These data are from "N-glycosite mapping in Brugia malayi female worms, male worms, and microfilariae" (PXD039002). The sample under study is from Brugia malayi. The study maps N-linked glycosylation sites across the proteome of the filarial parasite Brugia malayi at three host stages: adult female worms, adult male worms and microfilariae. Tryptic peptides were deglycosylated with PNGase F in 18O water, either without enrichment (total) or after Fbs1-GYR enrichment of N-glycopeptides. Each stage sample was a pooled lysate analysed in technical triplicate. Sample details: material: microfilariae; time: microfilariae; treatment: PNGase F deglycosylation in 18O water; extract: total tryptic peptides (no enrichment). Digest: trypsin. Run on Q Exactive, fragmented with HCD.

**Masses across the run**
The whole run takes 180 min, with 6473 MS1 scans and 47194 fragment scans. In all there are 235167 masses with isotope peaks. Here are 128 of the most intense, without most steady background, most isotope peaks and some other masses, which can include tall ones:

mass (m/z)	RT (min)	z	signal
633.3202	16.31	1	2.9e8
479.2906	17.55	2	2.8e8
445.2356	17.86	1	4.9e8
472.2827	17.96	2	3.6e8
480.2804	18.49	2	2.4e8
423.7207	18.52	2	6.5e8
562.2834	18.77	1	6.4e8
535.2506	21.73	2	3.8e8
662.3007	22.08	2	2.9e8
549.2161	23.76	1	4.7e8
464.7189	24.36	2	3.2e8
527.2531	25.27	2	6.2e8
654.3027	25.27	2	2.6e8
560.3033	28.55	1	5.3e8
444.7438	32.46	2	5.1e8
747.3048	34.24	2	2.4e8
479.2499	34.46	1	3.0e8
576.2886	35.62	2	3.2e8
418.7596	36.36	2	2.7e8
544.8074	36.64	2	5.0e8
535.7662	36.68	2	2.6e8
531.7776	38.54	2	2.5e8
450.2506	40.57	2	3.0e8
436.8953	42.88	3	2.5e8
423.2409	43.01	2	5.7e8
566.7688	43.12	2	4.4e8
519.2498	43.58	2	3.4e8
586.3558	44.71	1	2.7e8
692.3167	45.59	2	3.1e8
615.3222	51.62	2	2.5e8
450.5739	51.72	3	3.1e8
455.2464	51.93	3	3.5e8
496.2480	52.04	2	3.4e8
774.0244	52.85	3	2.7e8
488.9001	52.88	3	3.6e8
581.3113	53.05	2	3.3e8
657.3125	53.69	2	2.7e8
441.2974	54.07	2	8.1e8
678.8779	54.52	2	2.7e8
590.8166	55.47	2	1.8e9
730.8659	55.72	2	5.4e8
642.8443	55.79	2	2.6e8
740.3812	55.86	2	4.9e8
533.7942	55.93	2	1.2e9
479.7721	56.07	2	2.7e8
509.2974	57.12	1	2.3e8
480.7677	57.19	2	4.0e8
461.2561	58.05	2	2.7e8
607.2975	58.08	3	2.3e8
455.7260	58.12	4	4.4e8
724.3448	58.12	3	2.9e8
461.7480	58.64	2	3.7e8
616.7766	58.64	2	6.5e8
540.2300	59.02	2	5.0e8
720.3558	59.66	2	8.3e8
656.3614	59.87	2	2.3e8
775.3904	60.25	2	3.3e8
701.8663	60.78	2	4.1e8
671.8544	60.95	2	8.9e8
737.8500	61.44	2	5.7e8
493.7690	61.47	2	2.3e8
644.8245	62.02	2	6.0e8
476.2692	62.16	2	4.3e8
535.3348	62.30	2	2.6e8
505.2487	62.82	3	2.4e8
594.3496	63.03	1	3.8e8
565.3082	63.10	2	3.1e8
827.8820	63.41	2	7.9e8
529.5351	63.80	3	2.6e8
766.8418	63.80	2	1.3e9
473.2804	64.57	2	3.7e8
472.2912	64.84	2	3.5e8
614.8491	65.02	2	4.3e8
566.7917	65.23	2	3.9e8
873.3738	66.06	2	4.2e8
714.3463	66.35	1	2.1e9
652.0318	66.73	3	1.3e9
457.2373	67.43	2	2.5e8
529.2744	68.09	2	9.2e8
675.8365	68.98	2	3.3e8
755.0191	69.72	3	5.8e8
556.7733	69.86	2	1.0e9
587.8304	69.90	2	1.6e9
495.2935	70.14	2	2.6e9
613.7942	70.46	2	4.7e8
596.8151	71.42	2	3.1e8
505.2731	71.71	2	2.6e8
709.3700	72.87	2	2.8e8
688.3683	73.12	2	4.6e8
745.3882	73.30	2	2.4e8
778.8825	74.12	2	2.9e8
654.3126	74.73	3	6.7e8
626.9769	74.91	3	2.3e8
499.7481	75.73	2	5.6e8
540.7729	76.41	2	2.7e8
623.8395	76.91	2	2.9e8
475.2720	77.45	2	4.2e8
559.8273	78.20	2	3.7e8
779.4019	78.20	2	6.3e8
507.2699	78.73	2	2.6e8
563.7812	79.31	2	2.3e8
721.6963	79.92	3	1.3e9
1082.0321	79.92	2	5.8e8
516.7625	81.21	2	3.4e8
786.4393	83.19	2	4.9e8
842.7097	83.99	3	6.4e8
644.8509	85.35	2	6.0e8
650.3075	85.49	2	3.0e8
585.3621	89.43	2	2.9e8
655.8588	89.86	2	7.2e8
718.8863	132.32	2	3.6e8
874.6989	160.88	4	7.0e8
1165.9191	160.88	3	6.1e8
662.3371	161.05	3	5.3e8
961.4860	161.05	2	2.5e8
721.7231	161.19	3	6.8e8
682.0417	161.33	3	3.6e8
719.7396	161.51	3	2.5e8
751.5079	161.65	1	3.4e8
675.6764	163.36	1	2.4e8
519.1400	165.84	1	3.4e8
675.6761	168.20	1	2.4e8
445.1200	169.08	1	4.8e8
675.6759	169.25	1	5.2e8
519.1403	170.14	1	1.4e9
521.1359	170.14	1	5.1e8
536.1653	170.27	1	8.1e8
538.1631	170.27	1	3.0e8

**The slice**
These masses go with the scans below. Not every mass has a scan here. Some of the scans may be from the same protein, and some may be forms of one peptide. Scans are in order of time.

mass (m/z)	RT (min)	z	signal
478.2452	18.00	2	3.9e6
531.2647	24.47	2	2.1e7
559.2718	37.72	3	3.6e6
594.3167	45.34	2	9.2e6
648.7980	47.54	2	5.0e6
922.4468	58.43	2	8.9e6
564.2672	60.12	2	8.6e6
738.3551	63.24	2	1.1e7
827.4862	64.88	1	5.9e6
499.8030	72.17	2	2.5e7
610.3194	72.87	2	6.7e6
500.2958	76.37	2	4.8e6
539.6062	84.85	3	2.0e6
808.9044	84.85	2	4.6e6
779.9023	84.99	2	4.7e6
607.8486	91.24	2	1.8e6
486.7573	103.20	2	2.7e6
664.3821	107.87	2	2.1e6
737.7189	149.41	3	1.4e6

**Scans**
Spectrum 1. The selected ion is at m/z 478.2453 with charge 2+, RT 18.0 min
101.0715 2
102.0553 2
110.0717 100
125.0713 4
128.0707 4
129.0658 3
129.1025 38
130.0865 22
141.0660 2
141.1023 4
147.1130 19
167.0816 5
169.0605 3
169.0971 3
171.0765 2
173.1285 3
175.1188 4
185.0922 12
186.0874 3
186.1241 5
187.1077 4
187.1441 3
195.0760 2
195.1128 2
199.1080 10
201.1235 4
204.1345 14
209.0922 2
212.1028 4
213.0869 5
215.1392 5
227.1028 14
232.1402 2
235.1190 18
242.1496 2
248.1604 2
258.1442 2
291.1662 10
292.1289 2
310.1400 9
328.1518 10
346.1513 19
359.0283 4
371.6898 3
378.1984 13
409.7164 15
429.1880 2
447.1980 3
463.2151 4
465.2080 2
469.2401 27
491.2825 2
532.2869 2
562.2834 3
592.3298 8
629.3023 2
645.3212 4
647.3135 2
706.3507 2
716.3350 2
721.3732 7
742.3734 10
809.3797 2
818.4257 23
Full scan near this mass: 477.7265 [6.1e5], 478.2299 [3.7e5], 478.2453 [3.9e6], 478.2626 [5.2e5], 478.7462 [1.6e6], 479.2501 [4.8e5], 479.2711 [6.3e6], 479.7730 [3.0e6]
Call: HPETISSGK, 0.99
Protein: Uncharacterized protein (Bm12386, A0A4E9F1V6)
Fragment matches: 110.07 H immonium; 129.10 y1-H2O; 469.24 precursor-H2O++; 818.43 y8; 130.09 y1-NH3; 346.15 b3-H2O; 147.11 y1; 235.12 b2; 409.72 y8++; 204.13 y2; 227.10 internal PE; 378.20 y4; 291.17 y3; 199.11 internal PE-CO; 328.15 internal PET; 310.14 internal PET-H2O; 592.33 y6; 721.37 y7; 186.12 y2-H2O; 215.14 internal TI; 201.12 internal IS; 187.11 y2-NH3; 447.20 b4-H2O; 173.13 internal IS-CO; 187.14 internal TI-CO; 102.06 E immonium; 647.31 b6-H2O; 491.28 y5; 209.09 internal PE-H2O; 809.38 b8; 465.21 b4

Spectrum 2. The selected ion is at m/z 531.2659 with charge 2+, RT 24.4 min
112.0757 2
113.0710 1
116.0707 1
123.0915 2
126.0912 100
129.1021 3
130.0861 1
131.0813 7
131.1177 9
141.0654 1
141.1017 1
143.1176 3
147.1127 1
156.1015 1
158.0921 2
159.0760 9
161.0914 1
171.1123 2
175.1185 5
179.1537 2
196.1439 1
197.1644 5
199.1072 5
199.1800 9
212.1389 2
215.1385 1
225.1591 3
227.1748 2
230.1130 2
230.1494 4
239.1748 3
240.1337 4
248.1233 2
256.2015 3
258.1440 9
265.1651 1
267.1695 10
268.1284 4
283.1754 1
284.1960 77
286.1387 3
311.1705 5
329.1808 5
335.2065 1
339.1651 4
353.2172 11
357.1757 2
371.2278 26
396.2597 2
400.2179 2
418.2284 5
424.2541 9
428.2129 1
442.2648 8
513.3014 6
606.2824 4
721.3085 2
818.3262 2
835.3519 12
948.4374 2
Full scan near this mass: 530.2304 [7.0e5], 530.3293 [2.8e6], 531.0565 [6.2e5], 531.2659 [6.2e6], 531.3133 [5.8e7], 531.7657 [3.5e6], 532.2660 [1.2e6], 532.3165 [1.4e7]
Call: IINDTNSER, 0.90
Protein: Uncharacterized protein (Bm12386, A0A4E9F1V6)
Fragment matches: 835.35 y7; 199.18 a2; 175.12 y1; 606.28 y5; 227.17 b2; 158.09 y1-NH3; 948.44 y8; 721.31 y6; 818.33 y7-NH3

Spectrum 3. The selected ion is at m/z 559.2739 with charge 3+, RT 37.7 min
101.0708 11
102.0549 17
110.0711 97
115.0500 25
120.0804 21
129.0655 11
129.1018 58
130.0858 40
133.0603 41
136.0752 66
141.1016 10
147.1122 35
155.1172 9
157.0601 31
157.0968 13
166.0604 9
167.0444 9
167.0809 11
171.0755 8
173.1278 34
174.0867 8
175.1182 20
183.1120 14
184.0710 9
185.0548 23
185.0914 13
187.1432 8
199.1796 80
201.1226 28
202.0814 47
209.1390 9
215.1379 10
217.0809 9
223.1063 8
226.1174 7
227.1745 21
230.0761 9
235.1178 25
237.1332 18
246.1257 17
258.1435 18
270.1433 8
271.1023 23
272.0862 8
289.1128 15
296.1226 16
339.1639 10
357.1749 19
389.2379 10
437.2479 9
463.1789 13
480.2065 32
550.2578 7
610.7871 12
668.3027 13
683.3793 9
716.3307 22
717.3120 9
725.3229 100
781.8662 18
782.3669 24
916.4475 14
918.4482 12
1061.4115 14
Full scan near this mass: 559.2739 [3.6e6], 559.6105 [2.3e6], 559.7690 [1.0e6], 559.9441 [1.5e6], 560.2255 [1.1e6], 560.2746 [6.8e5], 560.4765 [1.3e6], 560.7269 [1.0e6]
Call: IINDTNSEREDLEK, 0.99
Protein: Uncharacterized protein (Bm12386, A0A4E9F1V6)
Fragment matches: 725.32 y12++; 199.18 a2; 129.10 y1-H2O; 130.09 y1-NH3; 147.11 y1; 782.37 y13++ M+1; 227.17 b2; 258.14 y2-H2O; 781.87 y13++; 102.05 E immonium; 668.30 y11++; 610.79 y10++; 918.45 y7; 389.24 y3

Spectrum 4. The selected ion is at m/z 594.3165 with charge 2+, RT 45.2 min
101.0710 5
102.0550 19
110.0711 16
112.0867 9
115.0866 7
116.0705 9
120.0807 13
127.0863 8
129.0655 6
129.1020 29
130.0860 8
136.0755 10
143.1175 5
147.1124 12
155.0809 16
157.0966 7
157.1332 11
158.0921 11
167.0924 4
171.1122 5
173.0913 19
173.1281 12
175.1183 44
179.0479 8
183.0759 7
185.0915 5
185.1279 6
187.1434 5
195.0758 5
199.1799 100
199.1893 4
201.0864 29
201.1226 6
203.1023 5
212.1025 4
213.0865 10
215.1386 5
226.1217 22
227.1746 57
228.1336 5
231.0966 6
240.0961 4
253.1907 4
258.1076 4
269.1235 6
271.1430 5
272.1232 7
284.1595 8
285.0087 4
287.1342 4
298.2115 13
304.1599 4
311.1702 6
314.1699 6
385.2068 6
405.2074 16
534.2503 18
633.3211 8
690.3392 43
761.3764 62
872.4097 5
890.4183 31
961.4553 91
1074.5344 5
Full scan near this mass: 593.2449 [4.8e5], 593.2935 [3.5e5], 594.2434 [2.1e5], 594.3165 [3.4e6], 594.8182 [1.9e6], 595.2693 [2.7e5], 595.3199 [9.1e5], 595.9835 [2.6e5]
Call: LLAEAGVETER, 0.99
Protein: Bm1914 (Bm1914, A0A0H5S9M2)
Fragment matches: 199.18 a2; 961.46 y9; 761.38 y7; 227.17 b2; 175.12 y1; 690.34 y6; 890.42 y8; 129.10 internal GV-CO; 201.09 internal AE; 173.09 internal AE-CO; 102.06 E immonium; 534.25 y4; 405.21 y3; 298.21 b3; 157.13 internal LA-CO; 158.09 y1-NH3; 213.09 internal ET-H2O; 112.09 R-NH3 immonium; 633.32 y5; 183.08 internal AE-H2O; 272.12 internal AEA; 157.10 internal GV; 185.13 internal LA; 314.17 internal LAE; 231.10 internal ET; 129.07 internal AG; 385.21 internal LAEA; 1074.53 y10; 872.41 y8-H2O; 228.13 internal AGV; 203.10 internal ET-CO; 101.07 internal AG-CO; 304.16 y2; 240.10 internal EAG-H2O; 287.13 y2-NH3; 258.11 internal EAG

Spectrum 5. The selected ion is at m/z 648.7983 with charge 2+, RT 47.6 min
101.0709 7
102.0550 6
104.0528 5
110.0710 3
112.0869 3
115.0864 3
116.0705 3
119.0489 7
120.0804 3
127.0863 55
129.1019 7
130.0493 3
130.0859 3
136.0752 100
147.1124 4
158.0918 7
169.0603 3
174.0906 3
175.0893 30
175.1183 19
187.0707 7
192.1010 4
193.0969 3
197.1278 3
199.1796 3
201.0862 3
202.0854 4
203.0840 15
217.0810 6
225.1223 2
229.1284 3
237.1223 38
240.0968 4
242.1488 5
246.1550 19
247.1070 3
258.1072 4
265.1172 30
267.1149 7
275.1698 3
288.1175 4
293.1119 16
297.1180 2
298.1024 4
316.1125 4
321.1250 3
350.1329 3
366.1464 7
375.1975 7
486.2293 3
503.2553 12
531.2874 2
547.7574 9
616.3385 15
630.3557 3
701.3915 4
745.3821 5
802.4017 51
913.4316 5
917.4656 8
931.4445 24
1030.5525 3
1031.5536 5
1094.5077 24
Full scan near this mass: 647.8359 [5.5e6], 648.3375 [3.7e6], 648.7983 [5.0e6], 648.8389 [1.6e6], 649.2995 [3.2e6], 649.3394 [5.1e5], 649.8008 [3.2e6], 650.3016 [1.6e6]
Call: AMYEGELQEAR, 0.99
Protein: Uncharacterized protein (Bm12386, A0A4E9F1V6)
Fragment matches: 136.08 Y immonium; 802.40 y7; 175.09 a2; 931.44 y8; 1094.51 y9; 246.16 y2; 175.12 y1; 293.11 internal YE; 616.34 y5; 203.08 b2; 503.26 y4; 547.76 y9++; 101.07 Q immonium; 375.20 y3; 158.09 y1-NH3; 187.07 internal EG; 366.15 b3; 102.06 E immonium; 104.05 M immonium; 745.38 y6; 913.43 y8-H2O; 242.15 internal LQ; 258.11 internal QE; 240.10 internal QE-H2O; 316.11 internal EGE; 298.10 internal EGE-H2O; 229.13 y2-NH3; 350.13 internal YEG; 201.09 internal EA; 169.06 internal EG-H2O; 486.23 y4-NH3; 112.09 R-NH3 immonium
Probable co-eluting peptide: TYISEAVQQGAK (2+), giving 147.11 y1; 265.12 b2; 275.17 y3; 531.29 y5; 630.36 y6; 701.39 y7; 917.47 y9; 1030.55 y10

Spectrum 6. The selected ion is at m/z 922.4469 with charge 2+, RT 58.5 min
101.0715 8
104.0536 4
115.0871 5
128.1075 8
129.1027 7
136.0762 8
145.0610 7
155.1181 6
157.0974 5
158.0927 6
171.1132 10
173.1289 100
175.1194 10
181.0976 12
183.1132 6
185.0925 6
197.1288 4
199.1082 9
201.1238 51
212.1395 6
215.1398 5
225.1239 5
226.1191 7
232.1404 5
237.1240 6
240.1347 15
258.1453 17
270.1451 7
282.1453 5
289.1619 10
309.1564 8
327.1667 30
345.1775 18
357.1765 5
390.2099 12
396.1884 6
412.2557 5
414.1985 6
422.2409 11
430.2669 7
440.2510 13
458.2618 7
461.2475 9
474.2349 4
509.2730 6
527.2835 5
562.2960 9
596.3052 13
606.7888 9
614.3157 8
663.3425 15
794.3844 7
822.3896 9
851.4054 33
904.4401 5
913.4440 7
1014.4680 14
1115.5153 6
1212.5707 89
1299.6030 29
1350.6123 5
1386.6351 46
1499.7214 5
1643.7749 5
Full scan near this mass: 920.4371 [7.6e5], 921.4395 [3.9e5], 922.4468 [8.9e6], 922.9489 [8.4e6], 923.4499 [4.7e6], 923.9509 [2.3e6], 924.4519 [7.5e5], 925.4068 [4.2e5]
Call: TVGSISSPTYGMTTATGGR, 0.99
Protein: Uncharacterized protein (Bm12386, A0A4E9F1V6)
Fragment matches: 173.13 a2; 1212.57 y12; 201.12 b2; 1386.64 y14; 851.41 y9; 327.17 b4-H2O; 1299.60 y13; 345.18 b4; 258.15 b3; 240.13 b3-H2O; 663.34 y7; 1014.47 y10; 440.25 b5-H2O; 181.10 internal PT-H2O; 390.21 y4; 289.16 y3; 175.12 y1; 171.11 internal PT-CO; 562.30 y6; 461.25 y5; 606.79 y12++; 199.11 internal PT; 822.39 y17++; 614.32 b7-H2O; 136.08 Y immonium; 794.38 y8; 145.06 internal GS; 913.44 precursor-H2O++; 430.27 a5; 458.26 b5; 129.10 internal VG-CO; 158.09 y1-NH3; 183.11 b2-H2O; 1115.52 y11; 185.09 internal SP; 232.14 y2; 1499.72 y15; 1643.77 y17; 527.28 b6-H2O; 157.10 internal VG; 104.05 M immonium

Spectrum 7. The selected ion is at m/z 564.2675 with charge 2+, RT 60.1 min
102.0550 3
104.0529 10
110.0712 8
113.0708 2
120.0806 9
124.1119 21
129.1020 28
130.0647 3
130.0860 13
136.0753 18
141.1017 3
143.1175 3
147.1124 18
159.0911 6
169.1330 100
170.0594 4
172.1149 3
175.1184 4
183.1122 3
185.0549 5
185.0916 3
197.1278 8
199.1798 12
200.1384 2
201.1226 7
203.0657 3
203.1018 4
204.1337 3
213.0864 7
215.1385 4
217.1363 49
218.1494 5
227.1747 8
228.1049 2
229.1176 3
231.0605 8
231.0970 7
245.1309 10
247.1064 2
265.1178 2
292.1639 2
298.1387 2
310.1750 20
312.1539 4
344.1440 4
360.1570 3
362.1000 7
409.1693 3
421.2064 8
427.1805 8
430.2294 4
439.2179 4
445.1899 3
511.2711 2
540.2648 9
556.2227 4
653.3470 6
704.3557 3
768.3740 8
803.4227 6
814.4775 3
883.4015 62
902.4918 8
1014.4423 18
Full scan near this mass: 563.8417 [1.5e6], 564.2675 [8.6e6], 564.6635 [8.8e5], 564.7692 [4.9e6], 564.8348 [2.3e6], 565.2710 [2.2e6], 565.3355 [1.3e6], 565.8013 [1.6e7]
Call: LMDDLTEYK, 0.99
Protein: a variant or close relative of Uncharacterized protein (Bm12386, A0A4E9F1V6)
Fragment matches: 883.40 y7; 217.14 a2; 129.10 y1-H2O; 310.18 y2; 1014.44 y8; 147.11 y1; 136.08 Y immonium; 130.09 y1-NH3; 104.05 M immonium; 245.13 b2; 540.26 y4; 421.21 y3-H2O; 197.13 internal LT-H2O; 231.06 internal DD; 768.37 y6; 362.10 internal MDD; 231.10 internal TE; 213.09 internal TE-H2O; 201.12 internal DL-CO; 653.35 y5; 203.10 internal TE-CO; 344.14 internal DDL; 439.22 y3; 215.14 internal LT; 102.06 E immonium; 229.12 internal DL; 203.07 internal DD-CO; 445.19 internal DDLT; 360.16 b3; 292.16 y2-H2O

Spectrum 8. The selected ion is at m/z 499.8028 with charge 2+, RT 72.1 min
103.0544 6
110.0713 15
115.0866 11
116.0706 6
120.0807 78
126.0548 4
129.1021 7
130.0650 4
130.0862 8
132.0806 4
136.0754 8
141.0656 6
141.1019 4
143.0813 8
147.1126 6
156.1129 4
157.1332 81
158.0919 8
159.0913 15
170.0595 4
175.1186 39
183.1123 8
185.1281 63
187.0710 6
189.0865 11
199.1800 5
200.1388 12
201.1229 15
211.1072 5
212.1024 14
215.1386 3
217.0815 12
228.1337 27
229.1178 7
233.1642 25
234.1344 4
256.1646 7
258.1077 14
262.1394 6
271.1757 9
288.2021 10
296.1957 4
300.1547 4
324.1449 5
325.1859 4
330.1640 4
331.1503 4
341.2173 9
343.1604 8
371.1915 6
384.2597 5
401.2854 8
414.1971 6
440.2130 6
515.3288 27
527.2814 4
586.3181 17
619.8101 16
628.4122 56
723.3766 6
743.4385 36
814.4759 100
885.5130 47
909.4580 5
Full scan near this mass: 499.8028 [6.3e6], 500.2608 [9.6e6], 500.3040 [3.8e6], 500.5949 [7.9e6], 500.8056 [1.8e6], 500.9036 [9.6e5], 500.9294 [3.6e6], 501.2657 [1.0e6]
Call: LAADLNLLR, 0.99
Protein: Uncharacterized protein (Bm12386, A0A4E9F1V6)
Fragment matches: 814.48 y7; 157.13 a2; 185.13 b2; 628.41 y5; 885.51 y8; 175.12 y1; 743.44 y6; 515.33 y4; 228.13 internal LN; 201.12 internal DL-CO; 258.11 internal AAD; 200.14 internal LN-CO; 115.09 internal AA-CO; 288.20 y2; 271.18 y2-NH3; 341.22 internal LNL; 343.16 internal DLN; 143.08 internal AA; 401.29 y3; 158.09 y1-NH3; 229.12 internal DL; 256.16 b3; 414.20 internal ADLN; 371.19 b4; 187.07 internal AD; 384.26 y3-NH3; 300.15 internal ADL

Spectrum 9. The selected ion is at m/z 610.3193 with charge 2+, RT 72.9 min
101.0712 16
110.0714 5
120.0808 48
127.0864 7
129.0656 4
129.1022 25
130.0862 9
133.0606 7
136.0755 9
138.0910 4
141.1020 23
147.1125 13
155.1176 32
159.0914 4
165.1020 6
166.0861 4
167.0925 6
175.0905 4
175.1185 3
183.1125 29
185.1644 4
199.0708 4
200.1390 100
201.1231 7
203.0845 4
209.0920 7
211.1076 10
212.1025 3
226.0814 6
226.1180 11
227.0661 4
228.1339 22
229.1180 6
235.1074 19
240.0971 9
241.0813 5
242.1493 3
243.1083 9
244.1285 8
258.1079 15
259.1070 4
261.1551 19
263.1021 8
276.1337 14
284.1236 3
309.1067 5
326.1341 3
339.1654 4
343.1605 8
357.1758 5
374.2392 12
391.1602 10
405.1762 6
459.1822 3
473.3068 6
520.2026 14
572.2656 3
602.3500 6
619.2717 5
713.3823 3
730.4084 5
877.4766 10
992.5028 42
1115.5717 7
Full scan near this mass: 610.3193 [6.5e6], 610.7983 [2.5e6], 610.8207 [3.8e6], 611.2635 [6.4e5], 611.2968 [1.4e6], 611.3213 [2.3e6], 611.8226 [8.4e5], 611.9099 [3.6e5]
Call: NIDFQEVLNK, 0.99
Protein: RNA-splicing ligase RtcB homolog (Bm1_49220, A8QC60)
Fragment matches: 200.14 a2; 120.08 F immonium; 992.50 y8; 129.10 y1-H2O; 228.13 b2; 235.11 internal DF-CO; 261.16 y2; 101.07 Q immonium; 258.11 internal QE; 276.13 internal FQ; 520.20 internal DFQE; 147.11 y1; 374.24 y3; 391.16 internal DFQ; 877.48 y7; 211.11 b2-NH3; 130.09 y1-NH3; 240.10 internal QE-H2O; 263.10 internal DF; 244.13 y2-NH3; 343.16 b3; 201.12 internal ID-CO; 229.12 internal ID; 405.18 internal FQE; 602.35 y5; 473.31 y4; 730.41 y6; 357.18 internal QEV; 339.17 internal QEV-H2O; 326.13 b3-NH3; 713.38 y6-NH3

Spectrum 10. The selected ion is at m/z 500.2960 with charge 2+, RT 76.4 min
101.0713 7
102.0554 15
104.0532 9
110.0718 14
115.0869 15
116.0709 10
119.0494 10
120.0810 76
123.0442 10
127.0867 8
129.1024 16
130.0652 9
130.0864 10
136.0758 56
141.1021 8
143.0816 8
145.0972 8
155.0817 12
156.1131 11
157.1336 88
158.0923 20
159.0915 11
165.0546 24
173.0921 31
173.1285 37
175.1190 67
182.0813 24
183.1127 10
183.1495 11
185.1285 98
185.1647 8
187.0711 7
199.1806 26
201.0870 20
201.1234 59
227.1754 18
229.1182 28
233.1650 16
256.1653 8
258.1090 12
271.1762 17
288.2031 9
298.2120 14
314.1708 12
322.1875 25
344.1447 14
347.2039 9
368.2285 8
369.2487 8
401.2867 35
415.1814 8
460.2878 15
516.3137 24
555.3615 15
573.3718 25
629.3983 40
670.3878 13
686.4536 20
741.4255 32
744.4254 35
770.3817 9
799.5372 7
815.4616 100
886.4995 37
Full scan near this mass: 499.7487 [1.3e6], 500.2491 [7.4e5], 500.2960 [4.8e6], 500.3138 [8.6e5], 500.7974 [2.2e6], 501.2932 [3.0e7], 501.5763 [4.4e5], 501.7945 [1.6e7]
Call: LAADLDLLR, 0.99
Protein: Uncharacterized protein (Bm12386, A0A4E9F1V6) (or a close relative)
Fragment matches: 815.46 y7; 185.13 b2; 157.13 a2; 175.12 y1; 629.40 y5; 886.50 y8; 744.43 y6; 401.29 y3; 516.31 y4; 158.09 y1-NH3; 271.18 y2-NH3; 344.14 internal DLD; 258.11 internal AAD; 288.20 y2; 415.18 internal ADLD; 256.17 b3

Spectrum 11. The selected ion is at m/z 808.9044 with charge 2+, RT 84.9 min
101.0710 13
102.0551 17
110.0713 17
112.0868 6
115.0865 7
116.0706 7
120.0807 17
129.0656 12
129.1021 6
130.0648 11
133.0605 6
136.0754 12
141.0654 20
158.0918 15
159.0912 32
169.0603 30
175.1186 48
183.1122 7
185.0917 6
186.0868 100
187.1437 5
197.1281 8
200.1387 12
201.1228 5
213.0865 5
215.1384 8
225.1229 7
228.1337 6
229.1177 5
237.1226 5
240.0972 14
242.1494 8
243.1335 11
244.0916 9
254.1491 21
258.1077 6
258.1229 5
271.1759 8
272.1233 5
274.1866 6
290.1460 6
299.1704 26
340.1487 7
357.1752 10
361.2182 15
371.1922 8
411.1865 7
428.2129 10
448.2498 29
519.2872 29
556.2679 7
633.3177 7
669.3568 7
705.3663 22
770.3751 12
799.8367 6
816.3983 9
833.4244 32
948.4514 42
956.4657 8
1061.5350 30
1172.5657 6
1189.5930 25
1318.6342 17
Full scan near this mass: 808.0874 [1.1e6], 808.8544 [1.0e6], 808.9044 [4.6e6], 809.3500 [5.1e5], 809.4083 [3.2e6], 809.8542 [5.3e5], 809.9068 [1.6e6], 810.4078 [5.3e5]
Call: ANIEQLDQWASSVR, 0.99
Protein: BMA-RPN-5 (bma-rpn-5, A0A0H5S2V0)
Fragment matches: 186.09 b2; 175.12 y1; 948.45 y8; 159.09 W immonium; 833.42 y7; 1061.54 y9; 169.06 b2-NH3; 448.25 y4; 519.29 y5; 299.17 b3; 1189.59 y10; 705.37 y6; 1318.63 y11; 102.06 E immonium; 361.22 y3; 158.09 a2; 240.10 internal EQ-H2O; 101.07 Q immonium; 200.14 internal NI-CO; 243.13 internal IE; 357.18 internal NIE; 428.21 b4; 244.09 internal DQ; 816.40 y7-NH3; 271.18 a3; 371.19 internal IEQ; 215.14 internal IE-CO; 242.15 internal QL; 556.27 b5; 669.36 b6; 225.12 internal IE-H2O; 411.19 b4-NH3; 258.11 internal EQ; 228.13 internal NI; 1172.57 y10-NH3; 112.09 R-NH3 immonium; 274.19 y2; 229.12 internal LD; 201.12 internal LD-CO; 258.12 internal WA

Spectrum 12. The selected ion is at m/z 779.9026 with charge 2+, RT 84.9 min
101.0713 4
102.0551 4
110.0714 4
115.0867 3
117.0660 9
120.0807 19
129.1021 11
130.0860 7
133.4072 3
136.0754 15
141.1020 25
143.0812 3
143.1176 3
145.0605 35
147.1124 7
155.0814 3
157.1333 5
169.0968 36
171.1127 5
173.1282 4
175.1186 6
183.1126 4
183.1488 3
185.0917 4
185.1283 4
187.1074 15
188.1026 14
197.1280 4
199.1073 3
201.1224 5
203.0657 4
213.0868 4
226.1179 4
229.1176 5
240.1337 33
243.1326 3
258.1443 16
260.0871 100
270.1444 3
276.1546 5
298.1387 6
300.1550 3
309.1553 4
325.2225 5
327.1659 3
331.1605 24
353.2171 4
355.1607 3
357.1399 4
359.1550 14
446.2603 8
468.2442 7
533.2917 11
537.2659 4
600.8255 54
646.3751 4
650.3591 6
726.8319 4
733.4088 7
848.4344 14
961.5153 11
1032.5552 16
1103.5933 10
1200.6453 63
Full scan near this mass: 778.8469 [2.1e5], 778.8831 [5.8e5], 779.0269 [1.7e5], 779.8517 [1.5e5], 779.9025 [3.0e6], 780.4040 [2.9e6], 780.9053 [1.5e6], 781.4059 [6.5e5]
Call: SGDVPAALDSLSGLEK, 0.99
Protein: BMA-RPN-5 (bma-rpn-5, A0A0H5S2V0)
Fragment matches: 260.09 b3; 1200.65 y12; 600.83 y12++; 169.10 internal PA; 145.06 b2; 240.13 internal PAA; 141.10 internal PA-CO; 331.16 a4; 258.14 y2-H2O; 1032.56 y10; 359.16 b4; 848.43 y8; 533.29 y5; 129.10 y1-H2O; 961.52 y9; 1103.59 y11; 117.07 a2; 446.26 y4; 147.11 y1; 468.24 internal PAALD; 130.09 y1-NH3; 733.41 y7; 650.36 y13++; 276.15 y2; 171.11 internal GL; 157.13 internal AL-CO; 201.12 internal SL; 229.12 internal LD; 185.13 internal AL; 353.22 internal PAAL; 102.06 E immonium; 173.13 internal SL-CO; 197.13 internal VP; 646.38 y6; 183.11 internal SL-H2O; 203.07 internal DS; 300.16 internal ALD; 143.12 internal GL-CO; 143.08 internal AA; 115.09 internal AA-CO; 243.13 internal LE

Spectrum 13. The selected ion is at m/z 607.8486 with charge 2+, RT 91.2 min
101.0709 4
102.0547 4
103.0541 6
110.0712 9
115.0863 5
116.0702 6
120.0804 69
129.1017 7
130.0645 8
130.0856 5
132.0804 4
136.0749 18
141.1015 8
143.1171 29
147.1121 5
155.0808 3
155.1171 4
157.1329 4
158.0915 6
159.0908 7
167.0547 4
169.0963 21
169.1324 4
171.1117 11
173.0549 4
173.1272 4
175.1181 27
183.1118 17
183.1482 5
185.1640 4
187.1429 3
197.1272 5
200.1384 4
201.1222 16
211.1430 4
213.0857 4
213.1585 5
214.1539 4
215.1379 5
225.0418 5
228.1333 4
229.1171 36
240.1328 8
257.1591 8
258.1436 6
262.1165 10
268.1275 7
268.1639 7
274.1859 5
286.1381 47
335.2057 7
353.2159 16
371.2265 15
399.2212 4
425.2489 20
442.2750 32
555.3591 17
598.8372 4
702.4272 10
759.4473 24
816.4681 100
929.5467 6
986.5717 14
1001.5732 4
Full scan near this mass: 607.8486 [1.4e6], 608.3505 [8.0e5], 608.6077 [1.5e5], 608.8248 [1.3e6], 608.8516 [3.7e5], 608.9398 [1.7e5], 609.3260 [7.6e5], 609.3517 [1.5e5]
Call: LDGIGGFLPAVR, 0.99
Protein: RNA-splicing ligase RtcB homolog (Bm1_49220, A8QC60)
Fragment matches: 816.47 y8; 120.08 F immonium; 286.14 b3; 229.12 b2; 442.28 y4; 143.12 internal GI-CO; 175.12 y1; 759.45 y7; 169.10 internal PA; 425.25 y4-NH3; 555.36 y5; 201.12 a2; 371.23 a4; 986.57 y10; 171.11 internal GI; 262.12 internal GGF; 702.43 y6; 257.16 y2-NH3; 141.10 internal PA-CO; 268.16 internal PAV; 268.13 b3-H2O; 929.55 y9; 158.09 y1-NH3; 258.14 a3; 274.19 y2; 183.15 internal LP-CO; 228.13 internal GIG; 399.22 b4; 211.14 internal LP; 598.84 precursor-H2O++; 173.05 internal DG

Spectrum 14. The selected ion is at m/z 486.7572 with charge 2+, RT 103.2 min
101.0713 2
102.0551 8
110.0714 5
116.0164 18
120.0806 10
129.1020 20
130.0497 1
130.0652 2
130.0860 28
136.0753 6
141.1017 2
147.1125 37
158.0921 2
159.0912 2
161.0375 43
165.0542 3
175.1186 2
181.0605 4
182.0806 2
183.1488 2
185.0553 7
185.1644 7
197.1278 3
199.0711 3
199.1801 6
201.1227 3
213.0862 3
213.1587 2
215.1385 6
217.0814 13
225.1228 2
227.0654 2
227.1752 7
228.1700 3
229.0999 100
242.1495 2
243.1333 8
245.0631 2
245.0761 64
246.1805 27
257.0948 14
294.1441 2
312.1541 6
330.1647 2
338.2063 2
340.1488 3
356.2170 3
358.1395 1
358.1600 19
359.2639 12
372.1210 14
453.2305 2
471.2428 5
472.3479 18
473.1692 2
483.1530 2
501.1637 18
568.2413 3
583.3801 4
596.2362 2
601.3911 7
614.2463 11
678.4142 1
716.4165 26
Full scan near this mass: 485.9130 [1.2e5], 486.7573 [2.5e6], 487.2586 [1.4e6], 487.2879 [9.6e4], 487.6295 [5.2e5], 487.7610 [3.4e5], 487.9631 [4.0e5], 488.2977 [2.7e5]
Call: C(pyrocam)IDELLVK, 0.75
Protein: Uncharacterized protein (Bm12386, A0A4E9F1V6), if the peptide is right
Fragment matches: 229.10 a2; 245.08 internal DE; 147.11 y1; 130.09 y1-NH3; 246.18 y2; 716.42 y6; 129.10 y1-H2O; 358.16 internal IDE; 472.35 y4; 501.16 b4; 116.02 a1; 257.09 b2; 372.12 b3; 217.08 internal DE-CO; 359.26 y3; 614.25 b5; 102.06 E immonium; 243.13 internal EL; 601.39 y5; 185.16 internal LV-CO; 227.18 internal LL; 215.14 internal EL-CO; 199.18 internal LL-CO; 471.24 internal IDEL; 583.38 y5-H2O; 340.15 internal IDE-H2O; 356.22 internal ELL; 228.17 y2-H2O; 483.15 b4-H2O; 473.17 a4; 338.21 internal ELL-H2O; 227.07 internal DE-H2O; 225.12 internal EL-H2O; 213.16 internal LV; 596.24 b5-H2O

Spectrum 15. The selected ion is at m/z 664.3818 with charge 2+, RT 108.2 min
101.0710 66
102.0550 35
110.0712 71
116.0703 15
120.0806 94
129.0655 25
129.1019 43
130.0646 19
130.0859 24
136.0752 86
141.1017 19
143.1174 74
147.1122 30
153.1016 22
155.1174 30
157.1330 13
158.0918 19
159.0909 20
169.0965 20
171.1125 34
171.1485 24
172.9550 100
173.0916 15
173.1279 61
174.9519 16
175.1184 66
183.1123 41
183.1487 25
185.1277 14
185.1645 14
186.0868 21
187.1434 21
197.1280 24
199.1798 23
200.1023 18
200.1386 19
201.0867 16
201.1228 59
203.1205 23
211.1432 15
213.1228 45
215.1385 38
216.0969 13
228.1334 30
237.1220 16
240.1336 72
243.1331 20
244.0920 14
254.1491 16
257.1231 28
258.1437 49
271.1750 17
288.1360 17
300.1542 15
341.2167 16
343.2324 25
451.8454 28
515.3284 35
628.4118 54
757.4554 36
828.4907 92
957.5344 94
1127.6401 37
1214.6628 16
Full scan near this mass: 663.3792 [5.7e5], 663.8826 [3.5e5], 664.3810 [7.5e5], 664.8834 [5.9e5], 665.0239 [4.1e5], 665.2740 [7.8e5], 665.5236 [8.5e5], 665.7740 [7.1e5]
Call: LSGLEAEINLLR, 0.99
Protein: Uncharacterized protein (Bm12386, A0A4E9F1V6)
Fragment matches: 957.53 y8; 828.49 y7; 240.13 b3-H2O; 175.12 y1; 173.13 a2; 201.12 b2; 628.41 y5; 258.14 b3; 183.11 b2-H2O; 1127.64 y10; 757.46 y6; 515.33 y4; 102.06 E immonium; 158.09 y1-NH3; 271.18 y2-NH3; 341.22 internal INL; 1214.66 y11; 300.15 internal GLE

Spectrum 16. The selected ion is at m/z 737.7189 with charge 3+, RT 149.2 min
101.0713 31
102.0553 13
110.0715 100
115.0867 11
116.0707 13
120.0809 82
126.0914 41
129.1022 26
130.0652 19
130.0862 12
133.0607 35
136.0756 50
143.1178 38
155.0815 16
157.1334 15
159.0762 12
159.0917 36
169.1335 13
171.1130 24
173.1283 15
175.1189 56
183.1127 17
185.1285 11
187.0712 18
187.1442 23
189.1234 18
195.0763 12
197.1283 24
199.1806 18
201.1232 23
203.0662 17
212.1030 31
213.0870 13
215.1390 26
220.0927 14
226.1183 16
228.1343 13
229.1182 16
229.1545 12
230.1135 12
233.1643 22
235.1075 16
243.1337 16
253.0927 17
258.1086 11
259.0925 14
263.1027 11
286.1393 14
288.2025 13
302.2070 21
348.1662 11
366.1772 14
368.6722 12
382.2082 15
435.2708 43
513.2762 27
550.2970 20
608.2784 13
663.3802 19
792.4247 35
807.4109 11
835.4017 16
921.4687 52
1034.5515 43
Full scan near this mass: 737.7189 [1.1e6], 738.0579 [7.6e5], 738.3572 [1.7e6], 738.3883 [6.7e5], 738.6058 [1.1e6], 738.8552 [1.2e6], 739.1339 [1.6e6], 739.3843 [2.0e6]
Call: IDHQNQVQTLLEEIDFIR, 0.99
Protein: a variant or close relative of Uncharacterized protein (Bm12386, A0A4E9F1V6)
Fragment matches: 110.07 H immonium; 120.08 F immonium; 175.12 y1; 921.47 y7; 1034.55 y8; 435.27 y3; 792.42 y6; 101.07 Q immonium; 201.12 a2; 550.30 y4; 663.38 y5; 835.40 b7; 229.12 b2; 366.18 b3; 102.06 E immonium; 288.20 y2; 608.28 b5; 368.67 b6++; 807.41 a7; 348.17 b3-H2O

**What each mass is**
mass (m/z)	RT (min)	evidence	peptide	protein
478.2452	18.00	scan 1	HPETISSGK	Uncharacterized protein (A0A4E9F1V6)
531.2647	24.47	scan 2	IINDTNSER	Uncharacterized protein (A0A4E9F1V6)
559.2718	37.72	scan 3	IINDTNSEREDLEK	Uncharacterized protein (A0A4E9F1V6)
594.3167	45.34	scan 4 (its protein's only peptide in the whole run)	LLAEAGVETER	Bm1914 (A0A0H5S9M2) (rests on one peptide)
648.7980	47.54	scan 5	AMYEGELQEAR	Uncharacterized protein (A0A4E9F1V6)
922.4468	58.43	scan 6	TVGSISSPTYGMTTATGGR	Uncharacterized protein (A0A4E9F1V6)
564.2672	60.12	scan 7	LMDDLTEYK	a variant or close relative of Uncharacterized protein (A0A4E9F1V6)
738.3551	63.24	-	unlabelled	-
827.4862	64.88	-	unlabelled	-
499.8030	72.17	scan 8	LAADLNLLR	Uncharacterized protein (A0A4E9F1V6)
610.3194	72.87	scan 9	NIDFQEVLNK	Bm1_49220
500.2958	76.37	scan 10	LAADLDLLR	Uncharacterized protein (A0A4E9F1V6) (or a close relative)
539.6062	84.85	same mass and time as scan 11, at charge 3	ANIEQLDQWASSVR	bma-rpn-5
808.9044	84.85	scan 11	ANIEQLDQWASSVR	bma-rpn-5
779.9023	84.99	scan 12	SGDVPAALDSLSGLEK	bma-rpn-5
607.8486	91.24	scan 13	LDGIGGFLPAVR	Bm1_49220
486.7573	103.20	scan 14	C(pyrocam)IDELLVK (uncertain)	Uncharacterized protein (A0A4E9F1V6), if the peptide is right
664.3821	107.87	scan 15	LSGLEAEINLLR	Uncharacterized protein (A0A4E9F1V6)
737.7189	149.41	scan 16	IDHQNQVQTLLEEIDFIR	a variant or close relative of Uncharacterized protein (A0A4E9F1V6)

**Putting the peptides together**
- Scans 1, 2, 3, 5, 6, 7, 8, 10, 15 and 16: 10 peptides of Uncharacterized protein (Bm12386, A0A4E9F1V6) or of its close relatives. Scan 14 may belong here too.
- Scans 9 and 13: 2 peptides of RNA-splicing ligase RtcB homolog (Bm1_49220, A8QC60). These scans cover residues 56-67 and 442-451 of its 505 residues.
- Scans 11 and 12: 2 peptides of BMA-RPN-5 (bma-rpn-5, A0A0H5S2V0). These scans cover residues 61-76 and 447-460 of its 494 residues.